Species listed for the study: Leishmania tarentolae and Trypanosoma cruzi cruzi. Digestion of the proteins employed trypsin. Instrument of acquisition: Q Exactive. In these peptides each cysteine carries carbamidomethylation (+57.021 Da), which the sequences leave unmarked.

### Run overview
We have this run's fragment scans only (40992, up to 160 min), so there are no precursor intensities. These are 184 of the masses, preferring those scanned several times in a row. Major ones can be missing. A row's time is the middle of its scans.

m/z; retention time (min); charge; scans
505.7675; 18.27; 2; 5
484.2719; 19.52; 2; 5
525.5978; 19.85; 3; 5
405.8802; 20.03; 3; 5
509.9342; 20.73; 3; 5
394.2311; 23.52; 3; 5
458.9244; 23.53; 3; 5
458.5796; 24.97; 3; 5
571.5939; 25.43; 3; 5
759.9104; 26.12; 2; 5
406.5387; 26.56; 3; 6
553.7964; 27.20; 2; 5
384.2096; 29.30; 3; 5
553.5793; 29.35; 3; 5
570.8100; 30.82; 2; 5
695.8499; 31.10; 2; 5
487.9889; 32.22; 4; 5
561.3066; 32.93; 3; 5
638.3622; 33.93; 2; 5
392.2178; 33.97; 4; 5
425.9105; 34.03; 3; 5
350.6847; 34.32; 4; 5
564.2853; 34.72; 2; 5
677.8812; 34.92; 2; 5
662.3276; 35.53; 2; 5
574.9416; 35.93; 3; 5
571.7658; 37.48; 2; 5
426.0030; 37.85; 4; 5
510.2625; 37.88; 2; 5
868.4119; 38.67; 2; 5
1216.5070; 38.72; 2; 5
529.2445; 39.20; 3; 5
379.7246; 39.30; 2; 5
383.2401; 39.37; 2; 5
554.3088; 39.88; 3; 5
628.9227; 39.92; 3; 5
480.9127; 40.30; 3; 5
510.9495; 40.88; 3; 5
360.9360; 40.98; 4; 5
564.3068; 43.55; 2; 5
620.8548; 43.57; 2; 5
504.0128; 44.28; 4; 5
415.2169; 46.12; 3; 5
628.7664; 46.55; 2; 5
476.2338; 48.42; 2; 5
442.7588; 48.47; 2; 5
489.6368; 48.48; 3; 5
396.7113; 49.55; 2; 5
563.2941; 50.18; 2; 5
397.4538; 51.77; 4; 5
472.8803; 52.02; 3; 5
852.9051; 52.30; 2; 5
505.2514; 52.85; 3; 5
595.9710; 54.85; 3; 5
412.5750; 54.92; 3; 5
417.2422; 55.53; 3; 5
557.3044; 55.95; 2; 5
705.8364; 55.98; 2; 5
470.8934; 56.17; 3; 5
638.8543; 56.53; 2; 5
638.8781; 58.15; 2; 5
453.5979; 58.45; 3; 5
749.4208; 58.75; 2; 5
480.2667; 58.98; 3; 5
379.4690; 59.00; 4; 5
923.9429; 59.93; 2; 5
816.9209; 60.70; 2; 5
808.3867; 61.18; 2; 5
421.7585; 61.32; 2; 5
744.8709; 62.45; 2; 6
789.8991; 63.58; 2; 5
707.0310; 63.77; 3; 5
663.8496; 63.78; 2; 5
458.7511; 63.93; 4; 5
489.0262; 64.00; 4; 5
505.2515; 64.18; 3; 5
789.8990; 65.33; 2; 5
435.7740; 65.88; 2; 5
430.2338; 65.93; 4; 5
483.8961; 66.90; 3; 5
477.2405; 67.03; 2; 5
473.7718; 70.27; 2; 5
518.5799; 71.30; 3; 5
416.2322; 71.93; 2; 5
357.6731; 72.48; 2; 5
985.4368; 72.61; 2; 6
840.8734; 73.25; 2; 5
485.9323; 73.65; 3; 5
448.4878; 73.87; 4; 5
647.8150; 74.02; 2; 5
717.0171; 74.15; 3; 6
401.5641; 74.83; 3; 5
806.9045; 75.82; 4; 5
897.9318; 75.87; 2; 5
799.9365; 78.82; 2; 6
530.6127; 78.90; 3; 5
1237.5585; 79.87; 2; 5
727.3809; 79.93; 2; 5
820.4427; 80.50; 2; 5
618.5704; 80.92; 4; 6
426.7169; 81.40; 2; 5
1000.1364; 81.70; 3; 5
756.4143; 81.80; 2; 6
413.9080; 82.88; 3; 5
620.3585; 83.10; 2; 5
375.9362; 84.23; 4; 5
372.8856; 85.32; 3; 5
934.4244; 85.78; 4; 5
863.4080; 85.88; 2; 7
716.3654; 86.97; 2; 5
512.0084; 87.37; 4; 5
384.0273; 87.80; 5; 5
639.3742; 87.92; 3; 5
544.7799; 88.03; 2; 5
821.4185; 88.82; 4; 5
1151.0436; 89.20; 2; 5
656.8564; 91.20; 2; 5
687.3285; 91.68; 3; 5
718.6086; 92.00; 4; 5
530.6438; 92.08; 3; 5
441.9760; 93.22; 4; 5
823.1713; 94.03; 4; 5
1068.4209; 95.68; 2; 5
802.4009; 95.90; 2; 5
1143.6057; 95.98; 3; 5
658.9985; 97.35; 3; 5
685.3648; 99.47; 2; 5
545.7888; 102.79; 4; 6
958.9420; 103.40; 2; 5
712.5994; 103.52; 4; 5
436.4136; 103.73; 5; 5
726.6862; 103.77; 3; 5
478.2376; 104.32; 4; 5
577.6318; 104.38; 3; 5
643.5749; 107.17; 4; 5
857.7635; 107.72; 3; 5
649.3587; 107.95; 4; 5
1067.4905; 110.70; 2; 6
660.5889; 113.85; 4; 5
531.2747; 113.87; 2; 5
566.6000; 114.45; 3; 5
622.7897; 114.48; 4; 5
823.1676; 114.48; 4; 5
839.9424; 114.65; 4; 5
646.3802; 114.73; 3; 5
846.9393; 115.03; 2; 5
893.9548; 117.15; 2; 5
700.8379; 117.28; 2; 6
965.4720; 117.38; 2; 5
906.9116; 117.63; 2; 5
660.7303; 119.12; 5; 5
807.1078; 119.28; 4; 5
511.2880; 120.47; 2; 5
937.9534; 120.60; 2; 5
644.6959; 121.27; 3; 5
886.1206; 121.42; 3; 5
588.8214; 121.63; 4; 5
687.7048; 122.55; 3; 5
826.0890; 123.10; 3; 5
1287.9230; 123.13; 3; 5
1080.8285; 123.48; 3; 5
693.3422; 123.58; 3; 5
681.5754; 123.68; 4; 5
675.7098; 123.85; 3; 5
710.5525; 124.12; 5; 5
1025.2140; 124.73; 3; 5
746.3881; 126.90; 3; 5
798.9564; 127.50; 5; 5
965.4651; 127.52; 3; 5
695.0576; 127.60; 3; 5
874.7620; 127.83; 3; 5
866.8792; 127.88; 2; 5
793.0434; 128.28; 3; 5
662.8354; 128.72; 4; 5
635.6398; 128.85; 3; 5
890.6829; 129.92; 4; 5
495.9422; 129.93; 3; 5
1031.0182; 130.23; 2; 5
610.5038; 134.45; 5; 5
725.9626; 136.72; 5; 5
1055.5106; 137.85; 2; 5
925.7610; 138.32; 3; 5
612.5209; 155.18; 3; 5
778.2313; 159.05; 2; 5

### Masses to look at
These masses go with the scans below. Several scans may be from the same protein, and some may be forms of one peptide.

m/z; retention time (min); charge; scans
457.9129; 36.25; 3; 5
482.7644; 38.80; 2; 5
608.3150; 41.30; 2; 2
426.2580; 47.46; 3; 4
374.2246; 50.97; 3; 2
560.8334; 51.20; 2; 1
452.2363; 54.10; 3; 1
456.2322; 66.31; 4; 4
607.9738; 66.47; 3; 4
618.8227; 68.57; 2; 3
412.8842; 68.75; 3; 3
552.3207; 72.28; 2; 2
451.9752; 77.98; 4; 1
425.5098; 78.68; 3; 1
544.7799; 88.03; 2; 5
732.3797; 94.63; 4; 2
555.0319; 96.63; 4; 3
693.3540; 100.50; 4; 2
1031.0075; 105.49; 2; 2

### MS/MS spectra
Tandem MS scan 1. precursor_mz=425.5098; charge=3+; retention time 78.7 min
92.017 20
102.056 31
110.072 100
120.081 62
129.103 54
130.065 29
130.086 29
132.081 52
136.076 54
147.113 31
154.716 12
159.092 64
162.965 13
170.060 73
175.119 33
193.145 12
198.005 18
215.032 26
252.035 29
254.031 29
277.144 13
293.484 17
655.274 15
Fragment ions: no ion series assigned
Peptide call: no peptide assigned

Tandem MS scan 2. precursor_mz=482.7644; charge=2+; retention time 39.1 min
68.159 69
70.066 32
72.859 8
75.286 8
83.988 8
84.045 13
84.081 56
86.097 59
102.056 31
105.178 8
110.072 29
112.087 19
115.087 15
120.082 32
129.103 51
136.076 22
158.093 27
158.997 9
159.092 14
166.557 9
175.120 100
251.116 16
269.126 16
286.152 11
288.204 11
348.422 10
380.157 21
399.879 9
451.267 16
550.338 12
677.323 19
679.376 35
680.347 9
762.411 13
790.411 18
Fragment ions: 175.120 [y1], 288.204 [y2], 451.267 [y3], 550.338 [y4], 679.376 [y5], 286.152 [b2], 677.323 [b5], 790.411 [b6], 158.093 [y1-NH3], 269.126 [b2-NH3], 102.056 [a1], 762.411 [a6], 84.045 [Imm-E-H2O], 86.097 [Imm-L/I], 112.087 [Imm-R-NH3], 136.076 [Imm-Y]
Peptide call: EREVYLR
Confidence: 99%
Other possibilities: none close

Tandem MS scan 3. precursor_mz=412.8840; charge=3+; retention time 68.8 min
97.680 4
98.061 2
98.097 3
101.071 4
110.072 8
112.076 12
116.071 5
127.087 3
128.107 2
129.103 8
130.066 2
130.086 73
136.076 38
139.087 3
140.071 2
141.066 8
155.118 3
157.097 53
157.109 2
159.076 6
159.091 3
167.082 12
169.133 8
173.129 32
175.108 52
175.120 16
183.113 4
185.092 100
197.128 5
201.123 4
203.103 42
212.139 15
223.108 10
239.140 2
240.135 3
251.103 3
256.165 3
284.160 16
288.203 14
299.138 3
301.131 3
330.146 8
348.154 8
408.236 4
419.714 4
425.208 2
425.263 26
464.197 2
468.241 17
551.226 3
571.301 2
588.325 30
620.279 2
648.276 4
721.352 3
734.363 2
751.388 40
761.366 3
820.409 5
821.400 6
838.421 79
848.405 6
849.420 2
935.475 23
Fragment ions: 175.120 [y1], 288.203 [y2], 425.263 [y3], 588.325 [y4], 751.388 [y5], 838.421 [y6], 419.714 [y6^2], 935.475 [y7], 468.241 [y7^2], 203.103 [b2], 157.109 [y1-H2O], 408.236 [y3-NH3], 571.301 [y4-NH3], 734.363 [y5-NH3], 820.409 [y6-H2O], 821.400 [y6-NH3], 185.092 [b2-H2O], 284.160 [b3-H2O], 175.108 [a2], 169.133 [int VP-CO], 173.129 [int TV-CO], 183.113 [int TV-H2O], 197.128 [int VP], 201.123 [int TV], 223.108 [int SY-CO], 251.103 [int SY], 301.131 [int YH], 330.146 [int PSY-H2O], 348.154 [int PSY], 464.197 [int YYH], 551.226 [int SYYH], 648.276 [int PSYYH], 761.366 [int PSYYHI], 110.072 [Imm-H], 136.076 [Imm-Y]
Peptide call: TTVPSYYHIR
Confidence: 99%
Other possibilities: none close

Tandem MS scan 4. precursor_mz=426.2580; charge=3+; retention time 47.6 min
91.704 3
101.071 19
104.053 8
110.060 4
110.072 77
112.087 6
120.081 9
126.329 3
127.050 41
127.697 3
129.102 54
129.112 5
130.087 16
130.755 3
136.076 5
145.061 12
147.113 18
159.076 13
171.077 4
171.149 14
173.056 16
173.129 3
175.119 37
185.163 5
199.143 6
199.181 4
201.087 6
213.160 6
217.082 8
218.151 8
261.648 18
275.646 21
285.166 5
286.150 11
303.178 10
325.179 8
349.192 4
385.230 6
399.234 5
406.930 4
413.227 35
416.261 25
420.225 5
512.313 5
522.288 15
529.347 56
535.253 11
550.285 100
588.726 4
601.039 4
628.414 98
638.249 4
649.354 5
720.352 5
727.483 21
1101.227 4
Fragment ions: 175.119 [y1], 303.178 [y2], 416.261 [y3], 529.347 [y4], 628.414 [y5], 727.483 [y6], 285.166 [b2], 413.227 [b3], 550.285 [b4], 275.646 [b4^2], 649.354 [b5], 325.179 [b5^2], 286.150 [y2-NH3], 399.234 [y3-NH3], 129.112 [a1], 385.230 [a3], 522.288 [a4], 171.149 [int VV-CO], 185.163 [int VL-CO], 199.143 [int VV], 213.160 [int VL], 101.071 [Imm-Q], 110.072 [Imm-H], 112.087 [Imm-R-NH3]
Peptide call: RQQHVVLLQR
Confidence: 99%
Other possibilities: none close

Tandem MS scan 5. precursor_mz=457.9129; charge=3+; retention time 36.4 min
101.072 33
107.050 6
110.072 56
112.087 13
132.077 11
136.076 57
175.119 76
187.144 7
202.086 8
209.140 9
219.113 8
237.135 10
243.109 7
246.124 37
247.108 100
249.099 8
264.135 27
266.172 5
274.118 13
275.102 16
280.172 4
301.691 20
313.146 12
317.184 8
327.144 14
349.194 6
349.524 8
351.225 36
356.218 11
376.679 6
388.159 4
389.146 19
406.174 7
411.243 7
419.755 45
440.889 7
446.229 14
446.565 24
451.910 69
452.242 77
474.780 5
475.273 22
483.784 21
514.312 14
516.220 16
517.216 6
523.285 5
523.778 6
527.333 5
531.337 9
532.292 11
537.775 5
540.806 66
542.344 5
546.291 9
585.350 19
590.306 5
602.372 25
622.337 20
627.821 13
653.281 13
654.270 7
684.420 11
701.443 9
Fragment ions: 175.119 [y1], 531.337 [y4], 266.172 [y4^2], 602.372 [y5], 301.691 [y5^2], 701.443 [y6], 351.225 [y6^2], 419.755 [y7^2], 483.784 [y8^2], 540.806 [y9^2], 622.337 [y10^2], 406.174 [b3], 514.312 [y4-NH3], 585.350 [y5-NH3], 684.420 [y6-NH3], 411.243 [y7-NH3^2], 474.780 [y8-H2O^2], 475.273 [y8-NH3^2], 532.292 [y9-NH3^2], 274.118 [b2-H2O], 275.102 [b2-NH3], 388.159 [b3-H2O], 389.146 [b3-NH3], 516.220 [b4-H2O], 653.281 [b5-H2O], 654.270 [b5-NH3], 327.144 [b5-H2O^2], 376.679 [b6-H2O^2], 590.306 [b10-H2O^2], 101.072 [a1], 264.135 [a2], 451.910 [precursor-H2O^3], 452.242 [precursor-NH3^3], 209.140 [int HV-CO], 237.135 [int HV], 243.109 [int NQ], 110.072 [Imm-H], 112.087 [Imm-R-NH3], 136.076 [Imm-Y]
Peptide call: QYNQHVASLRR
Confidence: 99%
Other possibilities: none close

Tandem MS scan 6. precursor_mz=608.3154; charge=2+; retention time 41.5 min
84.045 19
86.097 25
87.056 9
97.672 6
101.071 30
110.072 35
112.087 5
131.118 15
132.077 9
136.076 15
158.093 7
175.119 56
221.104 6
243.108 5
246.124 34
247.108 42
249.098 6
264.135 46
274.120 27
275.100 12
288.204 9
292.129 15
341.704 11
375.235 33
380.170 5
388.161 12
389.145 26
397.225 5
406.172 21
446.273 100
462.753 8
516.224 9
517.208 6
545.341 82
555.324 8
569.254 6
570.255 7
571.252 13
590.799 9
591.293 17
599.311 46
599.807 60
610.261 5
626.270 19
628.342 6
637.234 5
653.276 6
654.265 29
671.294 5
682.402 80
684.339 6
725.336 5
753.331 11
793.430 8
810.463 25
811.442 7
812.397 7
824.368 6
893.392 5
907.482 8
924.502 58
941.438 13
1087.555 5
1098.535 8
Against scan 5, this peptide measures about 156.10 Da lighter. Recurring here: scan 5's b3 and y1. Moved by the same mass, divided by the ion's charge: that scan's y4 to 375.235 (y3 here), y5 to 446.273 (y4 here), y6 to 545.341 (y5 here), y7^2 to 341.704 (y6^2 here), y9^2 to 462.753 (y8^2 here).
Fragment ions: 175.119 [y1], 288.204 [y2], 375.235 [y3], 446.273 [y4], 545.341 [y5], 682.402 [y6], 341.704 [y6^2], 810.463 [y7], 924.502 [y8], 462.753 [y8^2], 292.129 [b2], 406.172 [b3], 671.294 [b5], 158.093 [y1-NH3], 793.430 [y7-NH3], 907.482 [y8-NH3], 274.120 [b2-H2O], 275.100 [b2-NH3], 388.161 [b3-H2O], 389.145 [b3-NH3], 516.224 [b4-H2O], 517.208 [b4-NH3], 653.276 [b5-H2O], 654.265 [b5-NH3], 753.331 [b6-NH3], 824.368 [b7-NH3], 101.071 [a1], 264.135 [a2], 599.311 [precursor-H2O^2], 599.807 [precursor-NH3^2], 243.108 [int NQ], 380.170 [int NQH], 84.045 [Imm-Q-NH3], 86.097 [Imm-L/I], 87.056 [Imm-N], 110.072 [Imm-H], 112.087 [Imm-R-NH3], 136.076 [Imm-Y]
Peptide call: QYNQHVASLR
Confidence: 99%
Other possibilities: none close

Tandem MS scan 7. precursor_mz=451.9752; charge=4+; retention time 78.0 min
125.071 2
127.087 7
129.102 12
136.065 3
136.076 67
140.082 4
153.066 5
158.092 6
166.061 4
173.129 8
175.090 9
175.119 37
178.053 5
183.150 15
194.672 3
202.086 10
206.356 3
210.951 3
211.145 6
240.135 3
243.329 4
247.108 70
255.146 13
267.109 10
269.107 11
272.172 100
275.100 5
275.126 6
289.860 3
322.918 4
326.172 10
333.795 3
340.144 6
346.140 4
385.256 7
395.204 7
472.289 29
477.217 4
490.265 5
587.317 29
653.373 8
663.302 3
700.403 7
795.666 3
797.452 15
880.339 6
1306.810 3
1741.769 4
Fragment ions: 175.119 [y1], 272.172 [y2], 385.256 [y3], 472.289 [y4], 587.317 [y5], 700.403 [y6], 797.452 [y7], 275.100 [b2], 346.140 [b3], 880.339 [b7], 158.092 [y1-NH3], 255.146 [y2-NH3], 247.108 [a2], 183.150 [int PL-CO], 211.145 [int PL], 267.109 [int HE], 269.107 [int MH], 275.126 [int HH], 326.172 [int PLD], 340.144 [int AMH], 395.204 [int HEK], 136.076 [Imm-Y]
Peptide call: [Gln->pyro-Glu]-QYAMHHEKPLDSLPR
Confidence: 99%
Other possibilities: none close

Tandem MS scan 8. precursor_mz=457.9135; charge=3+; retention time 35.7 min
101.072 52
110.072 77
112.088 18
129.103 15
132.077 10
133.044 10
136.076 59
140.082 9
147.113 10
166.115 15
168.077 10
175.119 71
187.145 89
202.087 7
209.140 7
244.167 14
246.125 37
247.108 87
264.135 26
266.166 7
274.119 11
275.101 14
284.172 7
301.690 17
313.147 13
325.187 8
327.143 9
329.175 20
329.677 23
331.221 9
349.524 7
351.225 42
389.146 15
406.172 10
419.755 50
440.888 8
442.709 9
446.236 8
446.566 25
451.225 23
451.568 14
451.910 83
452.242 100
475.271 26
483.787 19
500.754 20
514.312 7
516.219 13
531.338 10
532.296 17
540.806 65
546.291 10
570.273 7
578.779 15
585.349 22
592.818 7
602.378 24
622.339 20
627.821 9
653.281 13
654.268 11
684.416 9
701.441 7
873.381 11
Same precursor as scan 5. Recurring here: scan 5's y5, y5^2, y6, y6^2, y7^2, y8^2, y9^2 and y10^2.
Fragment ions: 175.119 [y1], 331.221 [y2], 166.115 [y2^2], 531.338 [y4], 602.378 [y5], 301.690 [y5^2], 701.441 [y6], 351.225 [y6^2], 419.755 [y7^2], 483.787 [y8^2], 540.806 [y9^2], 622.339 [y10^2], 406.172 [b3], 514.312 [y4-NH3], 585.349 [y5-NH3], 684.416 [y6-NH3], 475.271 [y8-NH3^2], 532.296 [y9-NH3^2], 274.119 [b2-H2O], 275.101 [b2-NH3], 389.146 [b3-NH3], 516.219 [b4-H2O], 653.281 [b5-H2O], 654.268 [b5-NH3], 327.143 [b5-H2O^2], 101.072 [a1], 264.135 [a2], 451.910 [precursor-H2O^3], 452.242 [precursor-NH3^3], 110.072 [Imm-H], 112.088 [Imm-R-NH3], 136.076 [Imm-Y]
Peptide call: QYNQHVASLRR
Confidence: 99%
Other possibilities: none close

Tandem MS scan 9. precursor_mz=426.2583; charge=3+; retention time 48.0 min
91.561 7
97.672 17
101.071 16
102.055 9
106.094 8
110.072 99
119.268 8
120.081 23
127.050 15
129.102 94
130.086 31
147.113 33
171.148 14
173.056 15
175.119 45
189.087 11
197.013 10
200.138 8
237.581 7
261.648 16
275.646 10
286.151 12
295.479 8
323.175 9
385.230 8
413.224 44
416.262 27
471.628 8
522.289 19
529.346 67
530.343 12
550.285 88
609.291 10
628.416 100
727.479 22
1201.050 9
Same precursor as scan 4 and at about the same time. The peaks in common include scan 4's b3, b4, b4^2, y1, y3, y4, y5 and y6.
Fragment ions: 175.119 [y1], 416.262 [y3], 529.346 [y4], 628.416 [y5], 727.479 [y6], 413.224 [b3], 550.285 [b4], 275.646 [b4^2], 286.151 [y2-NH3], 385.230 [a3], 522.289 [a4], 101.071 [Imm-Q], 110.072 [Imm-H]
Peptide call: RQQHVVLLQR
Confidence: 99%
Other possibilities: none close

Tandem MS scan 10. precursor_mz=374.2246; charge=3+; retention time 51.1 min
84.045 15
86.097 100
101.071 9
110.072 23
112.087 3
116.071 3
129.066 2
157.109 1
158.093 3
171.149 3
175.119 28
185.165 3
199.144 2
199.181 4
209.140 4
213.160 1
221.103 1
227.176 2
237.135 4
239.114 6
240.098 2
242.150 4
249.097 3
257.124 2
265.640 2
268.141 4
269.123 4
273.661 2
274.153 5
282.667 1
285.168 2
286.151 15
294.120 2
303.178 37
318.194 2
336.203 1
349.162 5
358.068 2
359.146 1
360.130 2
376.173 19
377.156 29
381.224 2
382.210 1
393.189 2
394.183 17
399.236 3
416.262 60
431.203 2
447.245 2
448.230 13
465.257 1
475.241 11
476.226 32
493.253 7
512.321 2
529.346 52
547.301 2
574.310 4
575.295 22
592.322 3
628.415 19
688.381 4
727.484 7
Against scan 4, the neutral mass is about 156.10 Da lighter. The peaks in common include scan 4's y1, y2, y3, y4, y5 and y6. Shifted by that mass: scan 4's b3 to 257.124 (b2 here), b4 to 394.183 (b3 here), b5 to 493.253 (b4 here).
Fragment ions: 175.119 [y1], 303.178 [y2], 416.262 [y3], 529.346 [y4], 628.415 [y5], 727.484 [y6], 257.124 [b2], 394.183 [b3], 493.253 [b4], 592.322 [b5], 157.109 [y1-H2O], 158.093 [y1-NH3], 285.168 [y2-H2O], 286.151 [y2-NH3], 399.236 [y3-NH3], 512.321 [y4-NH3], 239.114 [b2-H2O], 240.098 [b2-NH3], 376.173 [b3-H2O], 377.156 [b3-NH3], 475.241 [b4-H2O], 476.226 [b4-NH3], 574.310 [b5-H2O], 575.295 [b5-NH3], 688.381 [b6-NH3], 101.071 [a1], 465.257 [a4], 171.149 [int VV-CO], 185.165 [int VL-CO], 199.144 [int VV], 199.181 [int LL-CO], 209.140 [int HV-CO], 213.160 [int VL], 227.176 [int LL], 237.135 [int HV], 242.150 [int LQ], 336.203 [int HVV], 84.045 [Imm-Q-NH3], 86.097 [Imm-L/I], 110.072 [Imm-H], 112.087 [Imm-R-NH3]
Peptide call: QQHVVLLQR
Confidence: 99%
Other possibilities: none close

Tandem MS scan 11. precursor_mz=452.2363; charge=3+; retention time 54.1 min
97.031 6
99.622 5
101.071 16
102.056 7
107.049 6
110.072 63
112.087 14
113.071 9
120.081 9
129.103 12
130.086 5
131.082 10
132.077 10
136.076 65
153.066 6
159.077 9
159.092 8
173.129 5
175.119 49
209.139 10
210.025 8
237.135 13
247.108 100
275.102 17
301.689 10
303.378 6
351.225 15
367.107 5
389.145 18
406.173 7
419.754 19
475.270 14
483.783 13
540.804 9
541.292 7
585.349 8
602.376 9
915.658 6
Compared with scan 5, this peptide measures about 17.03 Da lighter. The peaks in common include scan 5's y1, y5, y5^2, y6^2, y7^2, y8^2 and y9^2. Moved by the same mass: scan 5's b3 to 389.145.
Fragment ions: 175.119 [y1], 602.376 [y5], 301.689 [y5^2], 351.225 [y6^2], 419.754 [y7^2], 483.783 [y8^2], 540.804 [y9^2], 275.102 [b2], 389.145 [b3], 585.349 [y5-NH3], 475.270 [y8-NH3^2], 247.108 [a2], 131.082 [int AS-CO], 159.077 [int AS], 209.139 [int HV-CO], 237.135 [int HV], 406.173 [int YNQ], 101.071 [Imm-Q], 110.072 [Imm-H], 112.087 [Imm-R-NH3], 136.076 [Imm-Y]
Peptide call: [Gln->pyro-Glu]-QYNQHVASLRR
Confidence: 99%
Other possibilities: none close

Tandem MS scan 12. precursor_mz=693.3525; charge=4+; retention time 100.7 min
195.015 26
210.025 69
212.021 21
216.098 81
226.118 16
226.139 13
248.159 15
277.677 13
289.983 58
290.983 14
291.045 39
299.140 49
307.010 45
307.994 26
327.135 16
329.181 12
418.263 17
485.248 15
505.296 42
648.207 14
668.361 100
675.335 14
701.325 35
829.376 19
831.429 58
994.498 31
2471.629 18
Fragment ions: 248.159 [y2], 418.263 [y4], 505.296 [y5], 668.361 [y6], 831.429 [y7], 994.498 [y8], 216.098 [b2], 329.181 [b3], 226.118 [int PQ], 299.140 [int YY-CO], 327.135 [int YY]
Peptide call: TNLPQRKPQNQWEGVYYYSGITK
Confidence: 90%
Other possibilities: none close

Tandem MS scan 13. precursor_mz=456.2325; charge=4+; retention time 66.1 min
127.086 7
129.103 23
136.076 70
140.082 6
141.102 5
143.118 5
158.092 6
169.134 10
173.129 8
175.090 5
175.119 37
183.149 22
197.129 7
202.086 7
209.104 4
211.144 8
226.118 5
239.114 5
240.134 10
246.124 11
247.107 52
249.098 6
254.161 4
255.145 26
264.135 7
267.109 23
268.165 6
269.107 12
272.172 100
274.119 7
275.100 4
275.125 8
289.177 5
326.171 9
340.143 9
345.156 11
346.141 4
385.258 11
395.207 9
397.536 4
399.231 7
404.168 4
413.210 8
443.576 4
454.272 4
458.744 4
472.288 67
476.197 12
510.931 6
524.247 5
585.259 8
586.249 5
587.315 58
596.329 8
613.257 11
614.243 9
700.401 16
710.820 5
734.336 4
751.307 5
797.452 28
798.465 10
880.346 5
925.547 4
Against scan 7, this peptide measures about 17.03 Da heavier. The peaks in common include scan 7's y1, y2, y3, y4, y5, y6 and y7.
Fragment ions: 175.119 [y1], 272.172 [y2], 385.258 [y3], 472.288 [y4], 587.315 [y5], 700.401 [y6], 797.452 [y7], 399.231 [y7^2], 925.547 [y8], 596.329 [y10^2], 443.576 [y11^3], 510.931 [y13^3], 158.092 [y1-NH3], 254.161 [y2-H2O], 255.145 [y2-NH3], 274.119 [b2-H2O], 275.100 [b2-NH3], 345.156 [b3-H2O], 346.141 [b3-NH3], 476.197 [b4-H2O], 613.257 [b5-H2O], 614.243 [b5-NH3], 880.346 [b7-NH3], 710.820 [b12-NH3^2], 264.135 [a2], 183.149 [int PL-CO], 211.144 [int PL], 239.114 [int HE-CO], 249.098 [int HE-H2O], 267.109 [int HE], 269.107 [int MH], 275.125 [int HH], 326.171 [int PLD], 340.143 [int AMH], 395.207 [int HEK], 404.168 [int HHE], 136.076 [Imm-Y]
Peptide call: QYAMHHEKPLDSLPR
Confidence: 99%
Other possibilities: none close

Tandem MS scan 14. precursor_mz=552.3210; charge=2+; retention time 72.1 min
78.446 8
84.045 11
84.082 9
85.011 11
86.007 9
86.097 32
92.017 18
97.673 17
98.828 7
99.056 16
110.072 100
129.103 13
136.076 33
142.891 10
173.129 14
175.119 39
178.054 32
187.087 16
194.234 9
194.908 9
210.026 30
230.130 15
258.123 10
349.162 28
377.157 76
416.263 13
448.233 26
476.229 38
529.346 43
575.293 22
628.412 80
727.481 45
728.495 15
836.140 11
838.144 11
Relative to scan 10, the neutral mass is about 17.02 Da lighter. The peaks in common include that scan's y1, y3, y4, y5 and y6. Shifted by that mass: that scan's b3 to 377.157, b4 to 476.229, b5 to 575.293.
Fragment ions: 175.119 [y1], 416.263 [y3], 529.346 [y4], 628.412 [y5], 727.481 [y6], 377.157 [b3], 476.229 [b4], 575.293 [b5], 84.045 [a1], 349.162 [a3], 448.233 [a4], 86.097 [Imm-L/I], 110.072 [Imm-H]
Peptide call: [Gln->pyro-Glu]-QQHVVLLQR
Confidence: 99%
Other possibilities: none close

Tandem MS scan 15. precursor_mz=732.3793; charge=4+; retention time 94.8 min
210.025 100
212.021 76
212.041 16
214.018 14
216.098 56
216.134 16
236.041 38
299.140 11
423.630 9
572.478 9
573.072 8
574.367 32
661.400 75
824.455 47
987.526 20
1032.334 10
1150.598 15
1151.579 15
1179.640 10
Compared with scan 12, this peptide measures about 156.11 Da heavier. Recurring here: that scan's b2. Shifted by that mass: scan 12's y4 to 574.367 (y5 here), y5 to 661.400 (y6 here), y7 to 987.526 (y8 here), y8 to 1150.598 (y9 here).
Fragment ions: 574.367 [y5], 661.400 [y6], 987.526 [y8], 1150.598 [y9], 216.098 [b2]
Peptide call: TNLPQRKPQNQWEGVYYYSGITKR
Confidence: 90%
Other possibilities: none close

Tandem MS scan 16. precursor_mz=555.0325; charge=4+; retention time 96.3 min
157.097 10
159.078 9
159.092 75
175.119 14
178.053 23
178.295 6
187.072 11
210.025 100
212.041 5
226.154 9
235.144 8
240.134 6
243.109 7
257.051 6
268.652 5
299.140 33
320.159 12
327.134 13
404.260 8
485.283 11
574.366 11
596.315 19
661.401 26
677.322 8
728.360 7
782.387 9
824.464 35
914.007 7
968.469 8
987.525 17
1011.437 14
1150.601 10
Compared with scan 15, this peptide measures about 709.39 Da lighter. The peaks in common include scan 15's y5, y6, y8 and y9.
Fragment ions: 175.119 [y1], 404.260 [y3], 574.366 [y5], 661.401 [y6], 824.464 [y7], 987.525 [y8], 1150.601 [y9], 226.154 [b2], 596.315 [b5], 782.387 [b6], 968.469 [b8], 157.097 [int GV], 159.078 [int EG-CO], 187.072 [int EG], 243.109 [int QN], 299.140 [int YY-CO], 320.159 [int GVY], 327.134 [int YY], 159.092 [Imm-W]
Peptide call: KPQNQWEGVYYYSGITKR
Confidence: 99%
Other possibilities: none close

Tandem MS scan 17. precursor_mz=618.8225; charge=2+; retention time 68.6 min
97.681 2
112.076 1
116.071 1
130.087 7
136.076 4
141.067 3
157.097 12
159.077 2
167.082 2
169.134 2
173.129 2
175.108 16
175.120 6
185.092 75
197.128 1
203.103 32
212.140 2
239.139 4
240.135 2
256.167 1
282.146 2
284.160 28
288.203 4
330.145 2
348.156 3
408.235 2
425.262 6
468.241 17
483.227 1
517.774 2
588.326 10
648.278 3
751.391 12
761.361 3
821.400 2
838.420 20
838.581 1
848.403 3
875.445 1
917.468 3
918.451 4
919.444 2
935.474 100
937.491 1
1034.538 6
Same neutral mass as scan 3, in a different charge state and at about the same time. Shared peaks include that scan's y1, y2, y3, y4, y5, y6, y7 and y7^2.
Fragment ions: 175.120 [y1], 288.203 [y2], 425.262 [y3], 588.326 [y4], 751.391 [y5], 838.420 [y6], 935.474 [y7], 468.241 [y7^2], 1034.538 [y8], 517.774 [y8^2], 203.103 [b2], 408.235 [y3-NH3], 821.400 [y6-NH3], 917.468 [y7-H2O], 918.451 [y7-NH3], 185.092 [b2-H2O], 284.160 [b3-H2O], 175.108 [a2], 169.134 [int VP-CO], 197.128 [int VP], 330.145 [int PSY-H2O], 348.156 [int PSY], 648.278 [int PSYYH], 761.361 [int PSYYHI], 136.076 [Imm-Y]
Peptide call: TTVPSYYHIR
Confidence: 99%
Other possibilities: none close

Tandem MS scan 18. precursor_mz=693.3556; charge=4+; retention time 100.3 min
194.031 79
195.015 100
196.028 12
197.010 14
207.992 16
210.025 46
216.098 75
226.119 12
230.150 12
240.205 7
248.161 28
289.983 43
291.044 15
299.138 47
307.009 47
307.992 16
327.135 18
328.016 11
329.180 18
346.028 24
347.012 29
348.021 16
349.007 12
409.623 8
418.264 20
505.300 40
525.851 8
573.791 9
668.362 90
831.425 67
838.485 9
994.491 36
The same precursor as scan 12 and at about the same time. Recurring here: that scan's b2, b3, y2, y4, y5, y6, y7 and y8.
Fragment ions: 248.161 [y2], 418.264 [y4], 505.300 [y5], 668.362 [y6], 831.425 [y7], 994.491 [y8], 216.098 [b2], 329.180 [b3], 838.485 [b7], 230.150 [y2-H2O], 226.119 [int PQ], 299.138 [int YY-CO], 327.135 [int YY]
Peptide call: TNLPQRKPQNQWEGVYYYSGITK
Confidence: 90%
Other possibilities: none close

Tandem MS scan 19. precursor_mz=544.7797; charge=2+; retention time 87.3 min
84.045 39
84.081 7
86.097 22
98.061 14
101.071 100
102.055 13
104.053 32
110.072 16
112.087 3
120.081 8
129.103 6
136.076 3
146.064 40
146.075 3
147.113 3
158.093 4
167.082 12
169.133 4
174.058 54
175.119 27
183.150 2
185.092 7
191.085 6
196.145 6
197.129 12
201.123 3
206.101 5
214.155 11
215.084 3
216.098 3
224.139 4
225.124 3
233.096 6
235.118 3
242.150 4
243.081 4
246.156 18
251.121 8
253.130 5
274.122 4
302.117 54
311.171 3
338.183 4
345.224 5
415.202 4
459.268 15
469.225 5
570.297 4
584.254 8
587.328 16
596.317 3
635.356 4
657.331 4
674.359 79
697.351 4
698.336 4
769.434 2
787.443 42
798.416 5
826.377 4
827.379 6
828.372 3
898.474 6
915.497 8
Fragment ions: 175.119 [y1], 246.156 [y2], 345.224 [y3], 459.268 [y4], 587.328 [y5], 674.359 [y6], 787.443 [y7], 915.497 [y8], 174.058 [b1], 302.117 [b2], 415.202 [b3], 158.093 [y1-NH3], 570.297 [y5-NH3], 657.331 [y6-NH3], 769.434 [y7-H2O], 898.474 [y8-NH3], 826.377 [b7-NH3], 146.064 [a1], 274.122 [a2], 201.123 [int LS], 214.155 [int QL-CO], 216.098 [int SQ], 242.150 [int QL], 84.045 [Imm-Q-NH3], 86.097 [Imm-L/I], 101.071 [Imm-Q], 104.053 [Imm-M], 112.087 [Imm-R-NH3]
Peptide call: [Acetyl]-MQLSQNVAR
Confidence: 99%
Other possibilities: none close

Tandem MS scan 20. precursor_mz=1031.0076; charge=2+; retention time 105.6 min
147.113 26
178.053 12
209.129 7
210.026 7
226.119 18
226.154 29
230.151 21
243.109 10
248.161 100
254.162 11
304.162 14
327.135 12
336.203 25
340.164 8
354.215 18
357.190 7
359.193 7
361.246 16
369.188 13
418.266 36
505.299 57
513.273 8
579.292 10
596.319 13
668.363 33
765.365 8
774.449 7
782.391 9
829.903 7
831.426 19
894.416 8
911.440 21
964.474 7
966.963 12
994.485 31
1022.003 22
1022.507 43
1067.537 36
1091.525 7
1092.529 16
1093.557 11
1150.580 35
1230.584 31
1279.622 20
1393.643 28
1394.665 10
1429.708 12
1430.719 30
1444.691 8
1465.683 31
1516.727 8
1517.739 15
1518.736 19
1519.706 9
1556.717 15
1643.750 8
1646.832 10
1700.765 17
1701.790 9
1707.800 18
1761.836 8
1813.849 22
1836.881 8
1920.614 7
Compared with scan 16, the neutral mass is about 156.10 Da lighter. Shared peaks include scan 16's b2, b5 and b6. Shifted by that mass: scan 16's y3 to 248.161 (y2 here), y5 to 418.266 (y4 here), y6 to 505.299 (y5 here), y7 to 668.363 (y6 here), y8 to 831.426 (y7 here).
Fragment ions: 147.113 [y1], 248.161 [y2], 361.246 [y3], 418.266 [y4], 505.299 [y5], 668.363 [y6], 831.426 [y7], 994.485 [y8], 1093.557 [y9], 1150.580 [y10], 1279.622 [y11], 1465.683 [y12], 1707.800 [y14], 966.963 [y16^2], 226.154 [b2], 354.215 [b3], 596.319 [b5], 782.391 [b6], 911.440 [b7], 1067.537 [b9], 1230.584 [b10], 1393.643 [b11], 1556.717 [b12], 1643.750 [b13], 1700.765 [b14], 1813.849 [b15], 230.151 [y2-H2O], 209.129 [b2-NH3], 336.203 [b3-H2O], 579.292 [b5-NH3], 765.365 [b6-NH3], 894.416 [b7-NH3], 1022.003 [precursor-H2O^2], 1022.507 [precursor-NH3^2], 226.119 [int PQ], 243.109 [int QN], 327.135 [int YY], 340.164 [int PQN], 359.193 [int SGIT]
Peptide call: KPQNQWEGVYYYSGITK
Confidence: 99%
Other possibilities: none close

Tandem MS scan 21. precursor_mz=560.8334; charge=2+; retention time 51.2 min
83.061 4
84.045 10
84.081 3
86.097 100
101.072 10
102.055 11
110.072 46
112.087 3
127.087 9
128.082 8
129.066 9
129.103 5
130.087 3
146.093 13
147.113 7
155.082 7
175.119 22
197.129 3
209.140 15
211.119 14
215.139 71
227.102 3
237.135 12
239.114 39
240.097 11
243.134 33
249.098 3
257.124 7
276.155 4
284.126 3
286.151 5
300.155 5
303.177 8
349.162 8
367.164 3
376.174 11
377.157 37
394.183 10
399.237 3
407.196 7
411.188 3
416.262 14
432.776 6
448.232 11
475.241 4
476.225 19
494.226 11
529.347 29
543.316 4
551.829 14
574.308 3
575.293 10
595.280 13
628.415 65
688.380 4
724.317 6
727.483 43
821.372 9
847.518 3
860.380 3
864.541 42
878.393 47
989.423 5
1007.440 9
Same neutral mass as scan 10, at another charge and at about the same time. The peaks in common include scan 10's b2, b3, y1, y2, y3, y4, y5 and y6.
Fragment ions: 175.119 [y1], 303.177 [y2], 416.262 [y3], 529.347 [y4], 628.415 [y5], 727.483 [y6], 864.541 [y7], 432.776 [y7^2], 257.124 [b2], 394.183 [b3], 286.151 [y2-NH3], 399.237 [y3-NH3], 847.518 [y7-NH3], 239.114 [b2-H2O], 240.097 [b2-NH3], 376.174 [b3-H2O], 377.157 [b3-NH3], 475.241 [b4-H2O], 476.225 [b4-NH3], 574.308 [b5-H2O], 575.293 [b5-NH3], 688.380 [b6-NH3], 101.072 [a1], 551.829 [precursor-H2O^2], 209.140 [int HV-CO], 237.135 [int HV], 84.045 [Imm-Q-NH3], 86.097 [Imm-L/I], 110.072 [Imm-H], 112.087 [Imm-R-NH3]
Peptide call: QQHVVLLQR
Confidence: 99%
Other possibilities: none close
Probably mixed in: LEGPETSMEK, 2+, precursor 560.76. Ions: 147.113 [y1], 243.134 [b2], 276.155 [y2], 300.155 [b3], 407.196 [y3], 494.226 [y4], 595.280 [y5], 724.317 [y6], 821.372 [y7], 878.393 [y8], 1007.440 [y9]

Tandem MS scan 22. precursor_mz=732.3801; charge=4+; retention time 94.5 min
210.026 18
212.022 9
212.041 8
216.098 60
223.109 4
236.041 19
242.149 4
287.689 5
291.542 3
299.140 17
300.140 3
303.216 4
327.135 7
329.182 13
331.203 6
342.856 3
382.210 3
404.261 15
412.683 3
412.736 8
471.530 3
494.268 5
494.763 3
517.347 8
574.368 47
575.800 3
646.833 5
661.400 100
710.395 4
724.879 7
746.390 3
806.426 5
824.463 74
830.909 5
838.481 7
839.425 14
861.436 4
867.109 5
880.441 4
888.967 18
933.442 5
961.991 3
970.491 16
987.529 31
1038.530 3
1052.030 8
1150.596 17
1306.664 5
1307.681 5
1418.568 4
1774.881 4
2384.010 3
The same precursor as scan 15 and at about the same time. Recurring here: scan 15's b2, y5, y6, y8 and y9.
Fragment ions: 303.216 [y2], 404.261 [y3], 517.347 [y4], 574.368 [y5], 287.689 [y5^2], 661.400 [y6], 331.203 [y6^2], 824.463 [y7], 412.736 [y7^2], 987.529 [y8], 494.268 [y8^2], 1150.596 [y9], 575.800 [y9^2], 1306.664 [y11], 216.098 [b2], 329.182 [b3], 710.395 [b6], 838.481 [b7], 746.390 [b12^2], 839.425 [b14^2], 888.967 [b15^2], 970.491 [b16^2], 1052.030 [b17^2], 830.909 [b14-NH3^2], 880.441 [b15-NH3^2], 961.991 [b16-NH3^2], 299.140 [int YY-CO], 327.135 [int YY]
Peptide call: TNLPQRKPQNQWEGVYYYSGITKR
Confidence: 99%
Other possibilities: none close

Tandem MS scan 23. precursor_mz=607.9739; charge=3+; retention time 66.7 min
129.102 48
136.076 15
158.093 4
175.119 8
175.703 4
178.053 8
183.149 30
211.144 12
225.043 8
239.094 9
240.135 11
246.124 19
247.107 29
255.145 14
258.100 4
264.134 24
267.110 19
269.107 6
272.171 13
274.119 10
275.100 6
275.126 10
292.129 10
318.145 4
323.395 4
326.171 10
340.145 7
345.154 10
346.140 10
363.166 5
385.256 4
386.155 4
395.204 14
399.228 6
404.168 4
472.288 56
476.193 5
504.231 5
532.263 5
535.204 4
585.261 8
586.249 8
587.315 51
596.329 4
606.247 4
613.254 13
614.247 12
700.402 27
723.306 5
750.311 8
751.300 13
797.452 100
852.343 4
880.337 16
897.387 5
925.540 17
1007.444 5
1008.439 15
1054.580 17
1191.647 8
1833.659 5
Same neutral mass as scan 13, in a different charge state. The peaks in common include scan 13's y3, y4, y5, y6, y7, y7^2, y8 and y10^2.
Fragment ions: 175.119 [y1], 272.171 [y2], 385.256 [y3], 472.288 [y4], 587.315 [y5], 700.402 [y6], 797.452 [y7], 399.228 [y7^2], 925.540 [y8], 1054.580 [y9], 1191.647 [y10], 596.329 [y10^2], 292.129 [b2], 363.166 [b3], 158.093 [y1-NH3], 255.145 [y2-NH3], 274.119 [b2-H2O], 275.100 [b2-NH3], 345.154 [b3-H2O], 346.140 [b3-NH3], 476.193 [b4-H2O], 613.254 [b5-H2O], 750.311 [b6-H2O], 751.300 [b6-NH3], 880.337 [b7-NH3], 1007.444 [b8-H2O], 1008.439 [b8-NH3], 504.231 [b8-H2O^2], 264.134 [a2], 183.149 [int PL-CO], 211.144 [int PL], 267.110 [int HE], 269.107 [int MH], 275.126 [int HH], 326.171 [int PLD], 340.145 [int AMH], 386.155 [int HHE-H2O], 395.204 [int HEK], 404.168 [int HHE], 532.263 [int HHEK], 136.076 [Imm-Y]
Peptide call: QYAMHHEKPLDSLPR
Confidence: 99%
Other possibilities: none close

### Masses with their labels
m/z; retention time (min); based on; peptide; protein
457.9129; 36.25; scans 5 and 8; QYNQHVASLRR; Pentacotripeptide-repeat region of PRORP domain-containing protein (A0A640KL19)
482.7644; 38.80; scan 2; EREVYLR; Pentacotripeptide-repeat region of PRORP domain-containing protein (A0A640KL19)
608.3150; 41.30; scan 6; QYNQHVASLR; Pentacotripeptide-repeat region of PRORP domain-containing protein (A0A640KL19)
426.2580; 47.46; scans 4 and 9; RQQHVVLLQR; Pentacotripeptide-repeat region of PRORP domain-containing protein (A0A640KL19)
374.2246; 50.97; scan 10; QQHVVLLQR; Pentacotripeptide-repeat region of PRORP domain-containing protein (A0A640KL19)
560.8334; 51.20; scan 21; QQHVVLLQR; Pentacotripeptide-repeat region of PRORP domain-containing protein (A0A640KL19)
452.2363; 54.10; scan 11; [Gln->pyro-Glu]-QYNQHVASLRR; Pentacotripeptide-repeat region of PRORP domain-containing protein (A0A640KL19)
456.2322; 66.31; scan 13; QYAMHHEKPLDSLPR; Pentacotripeptide-repeat region of PRORP domain-containing protein (A0A640KL19)
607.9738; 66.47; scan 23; QYAMHHEKPLDSLPR; Pentacotripeptide-repeat region of PRORP domain-containing protein (A0A640KL19)
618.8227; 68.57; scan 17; TTVPSYYHIR; Pentacotripeptide-repeat region of PRORP domain-containing protein (A0A640KL19)
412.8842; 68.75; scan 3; TTVPSYYHIR; Pentacotripeptide-repeat region of PRORP domain-containing protein (A0A640KL19)
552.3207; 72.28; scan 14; [Gln->pyro-Glu]-QQHVVLLQR; Pentacotripeptide-repeat region of PRORP domain-containing protein (A0A640KL19)
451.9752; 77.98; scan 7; [Gln->pyro-Glu]-QYAMHHEKPLDSLPR; Pentacotripeptide-repeat region of PRORP domain-containing protein (A0A640KL19)
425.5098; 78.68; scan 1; not assigned; -
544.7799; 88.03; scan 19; [Acetyl]-MQLSQNVAR; Pentacotripeptide-repeat region of PRORP domain-containing protein (A0A640KL19)
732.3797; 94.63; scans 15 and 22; TNLPQRKPQNQWEGVYYYSGITKR; Pentacotripeptide-repeat region of PRORP domain-containing protein (A0A640KL19)
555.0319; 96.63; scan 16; KPQNQWEGVYYYSGITKR; Pentacotripeptide-repeat region of PRORP domain-containing protein (A0A640KL19)
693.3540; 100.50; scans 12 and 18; TNLPQRKPQNQWEGVYYYSGITK; Pentacotripeptide-repeat region of PRORP domain-containing protein (A0A640KL19)
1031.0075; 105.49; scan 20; KPQNQWEGVYYYSGITK; Pentacotripeptide-repeat region of PRORP domain-containing protein (A0A640KL19)

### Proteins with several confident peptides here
- Scans 2, 3, 4, 5, 6, 7, 8, 9, 10, 11, 12, 13, 14, 15, 16, 17, 18, 19, 20, 21, 22 and 23: 12 peptides of Pentacotripeptide-repeat region of PRORP domain-containing protein (LtaPh_2904451, A0A640KL19). These scans cover residues 1-52 and 55-87 of its 564 residues.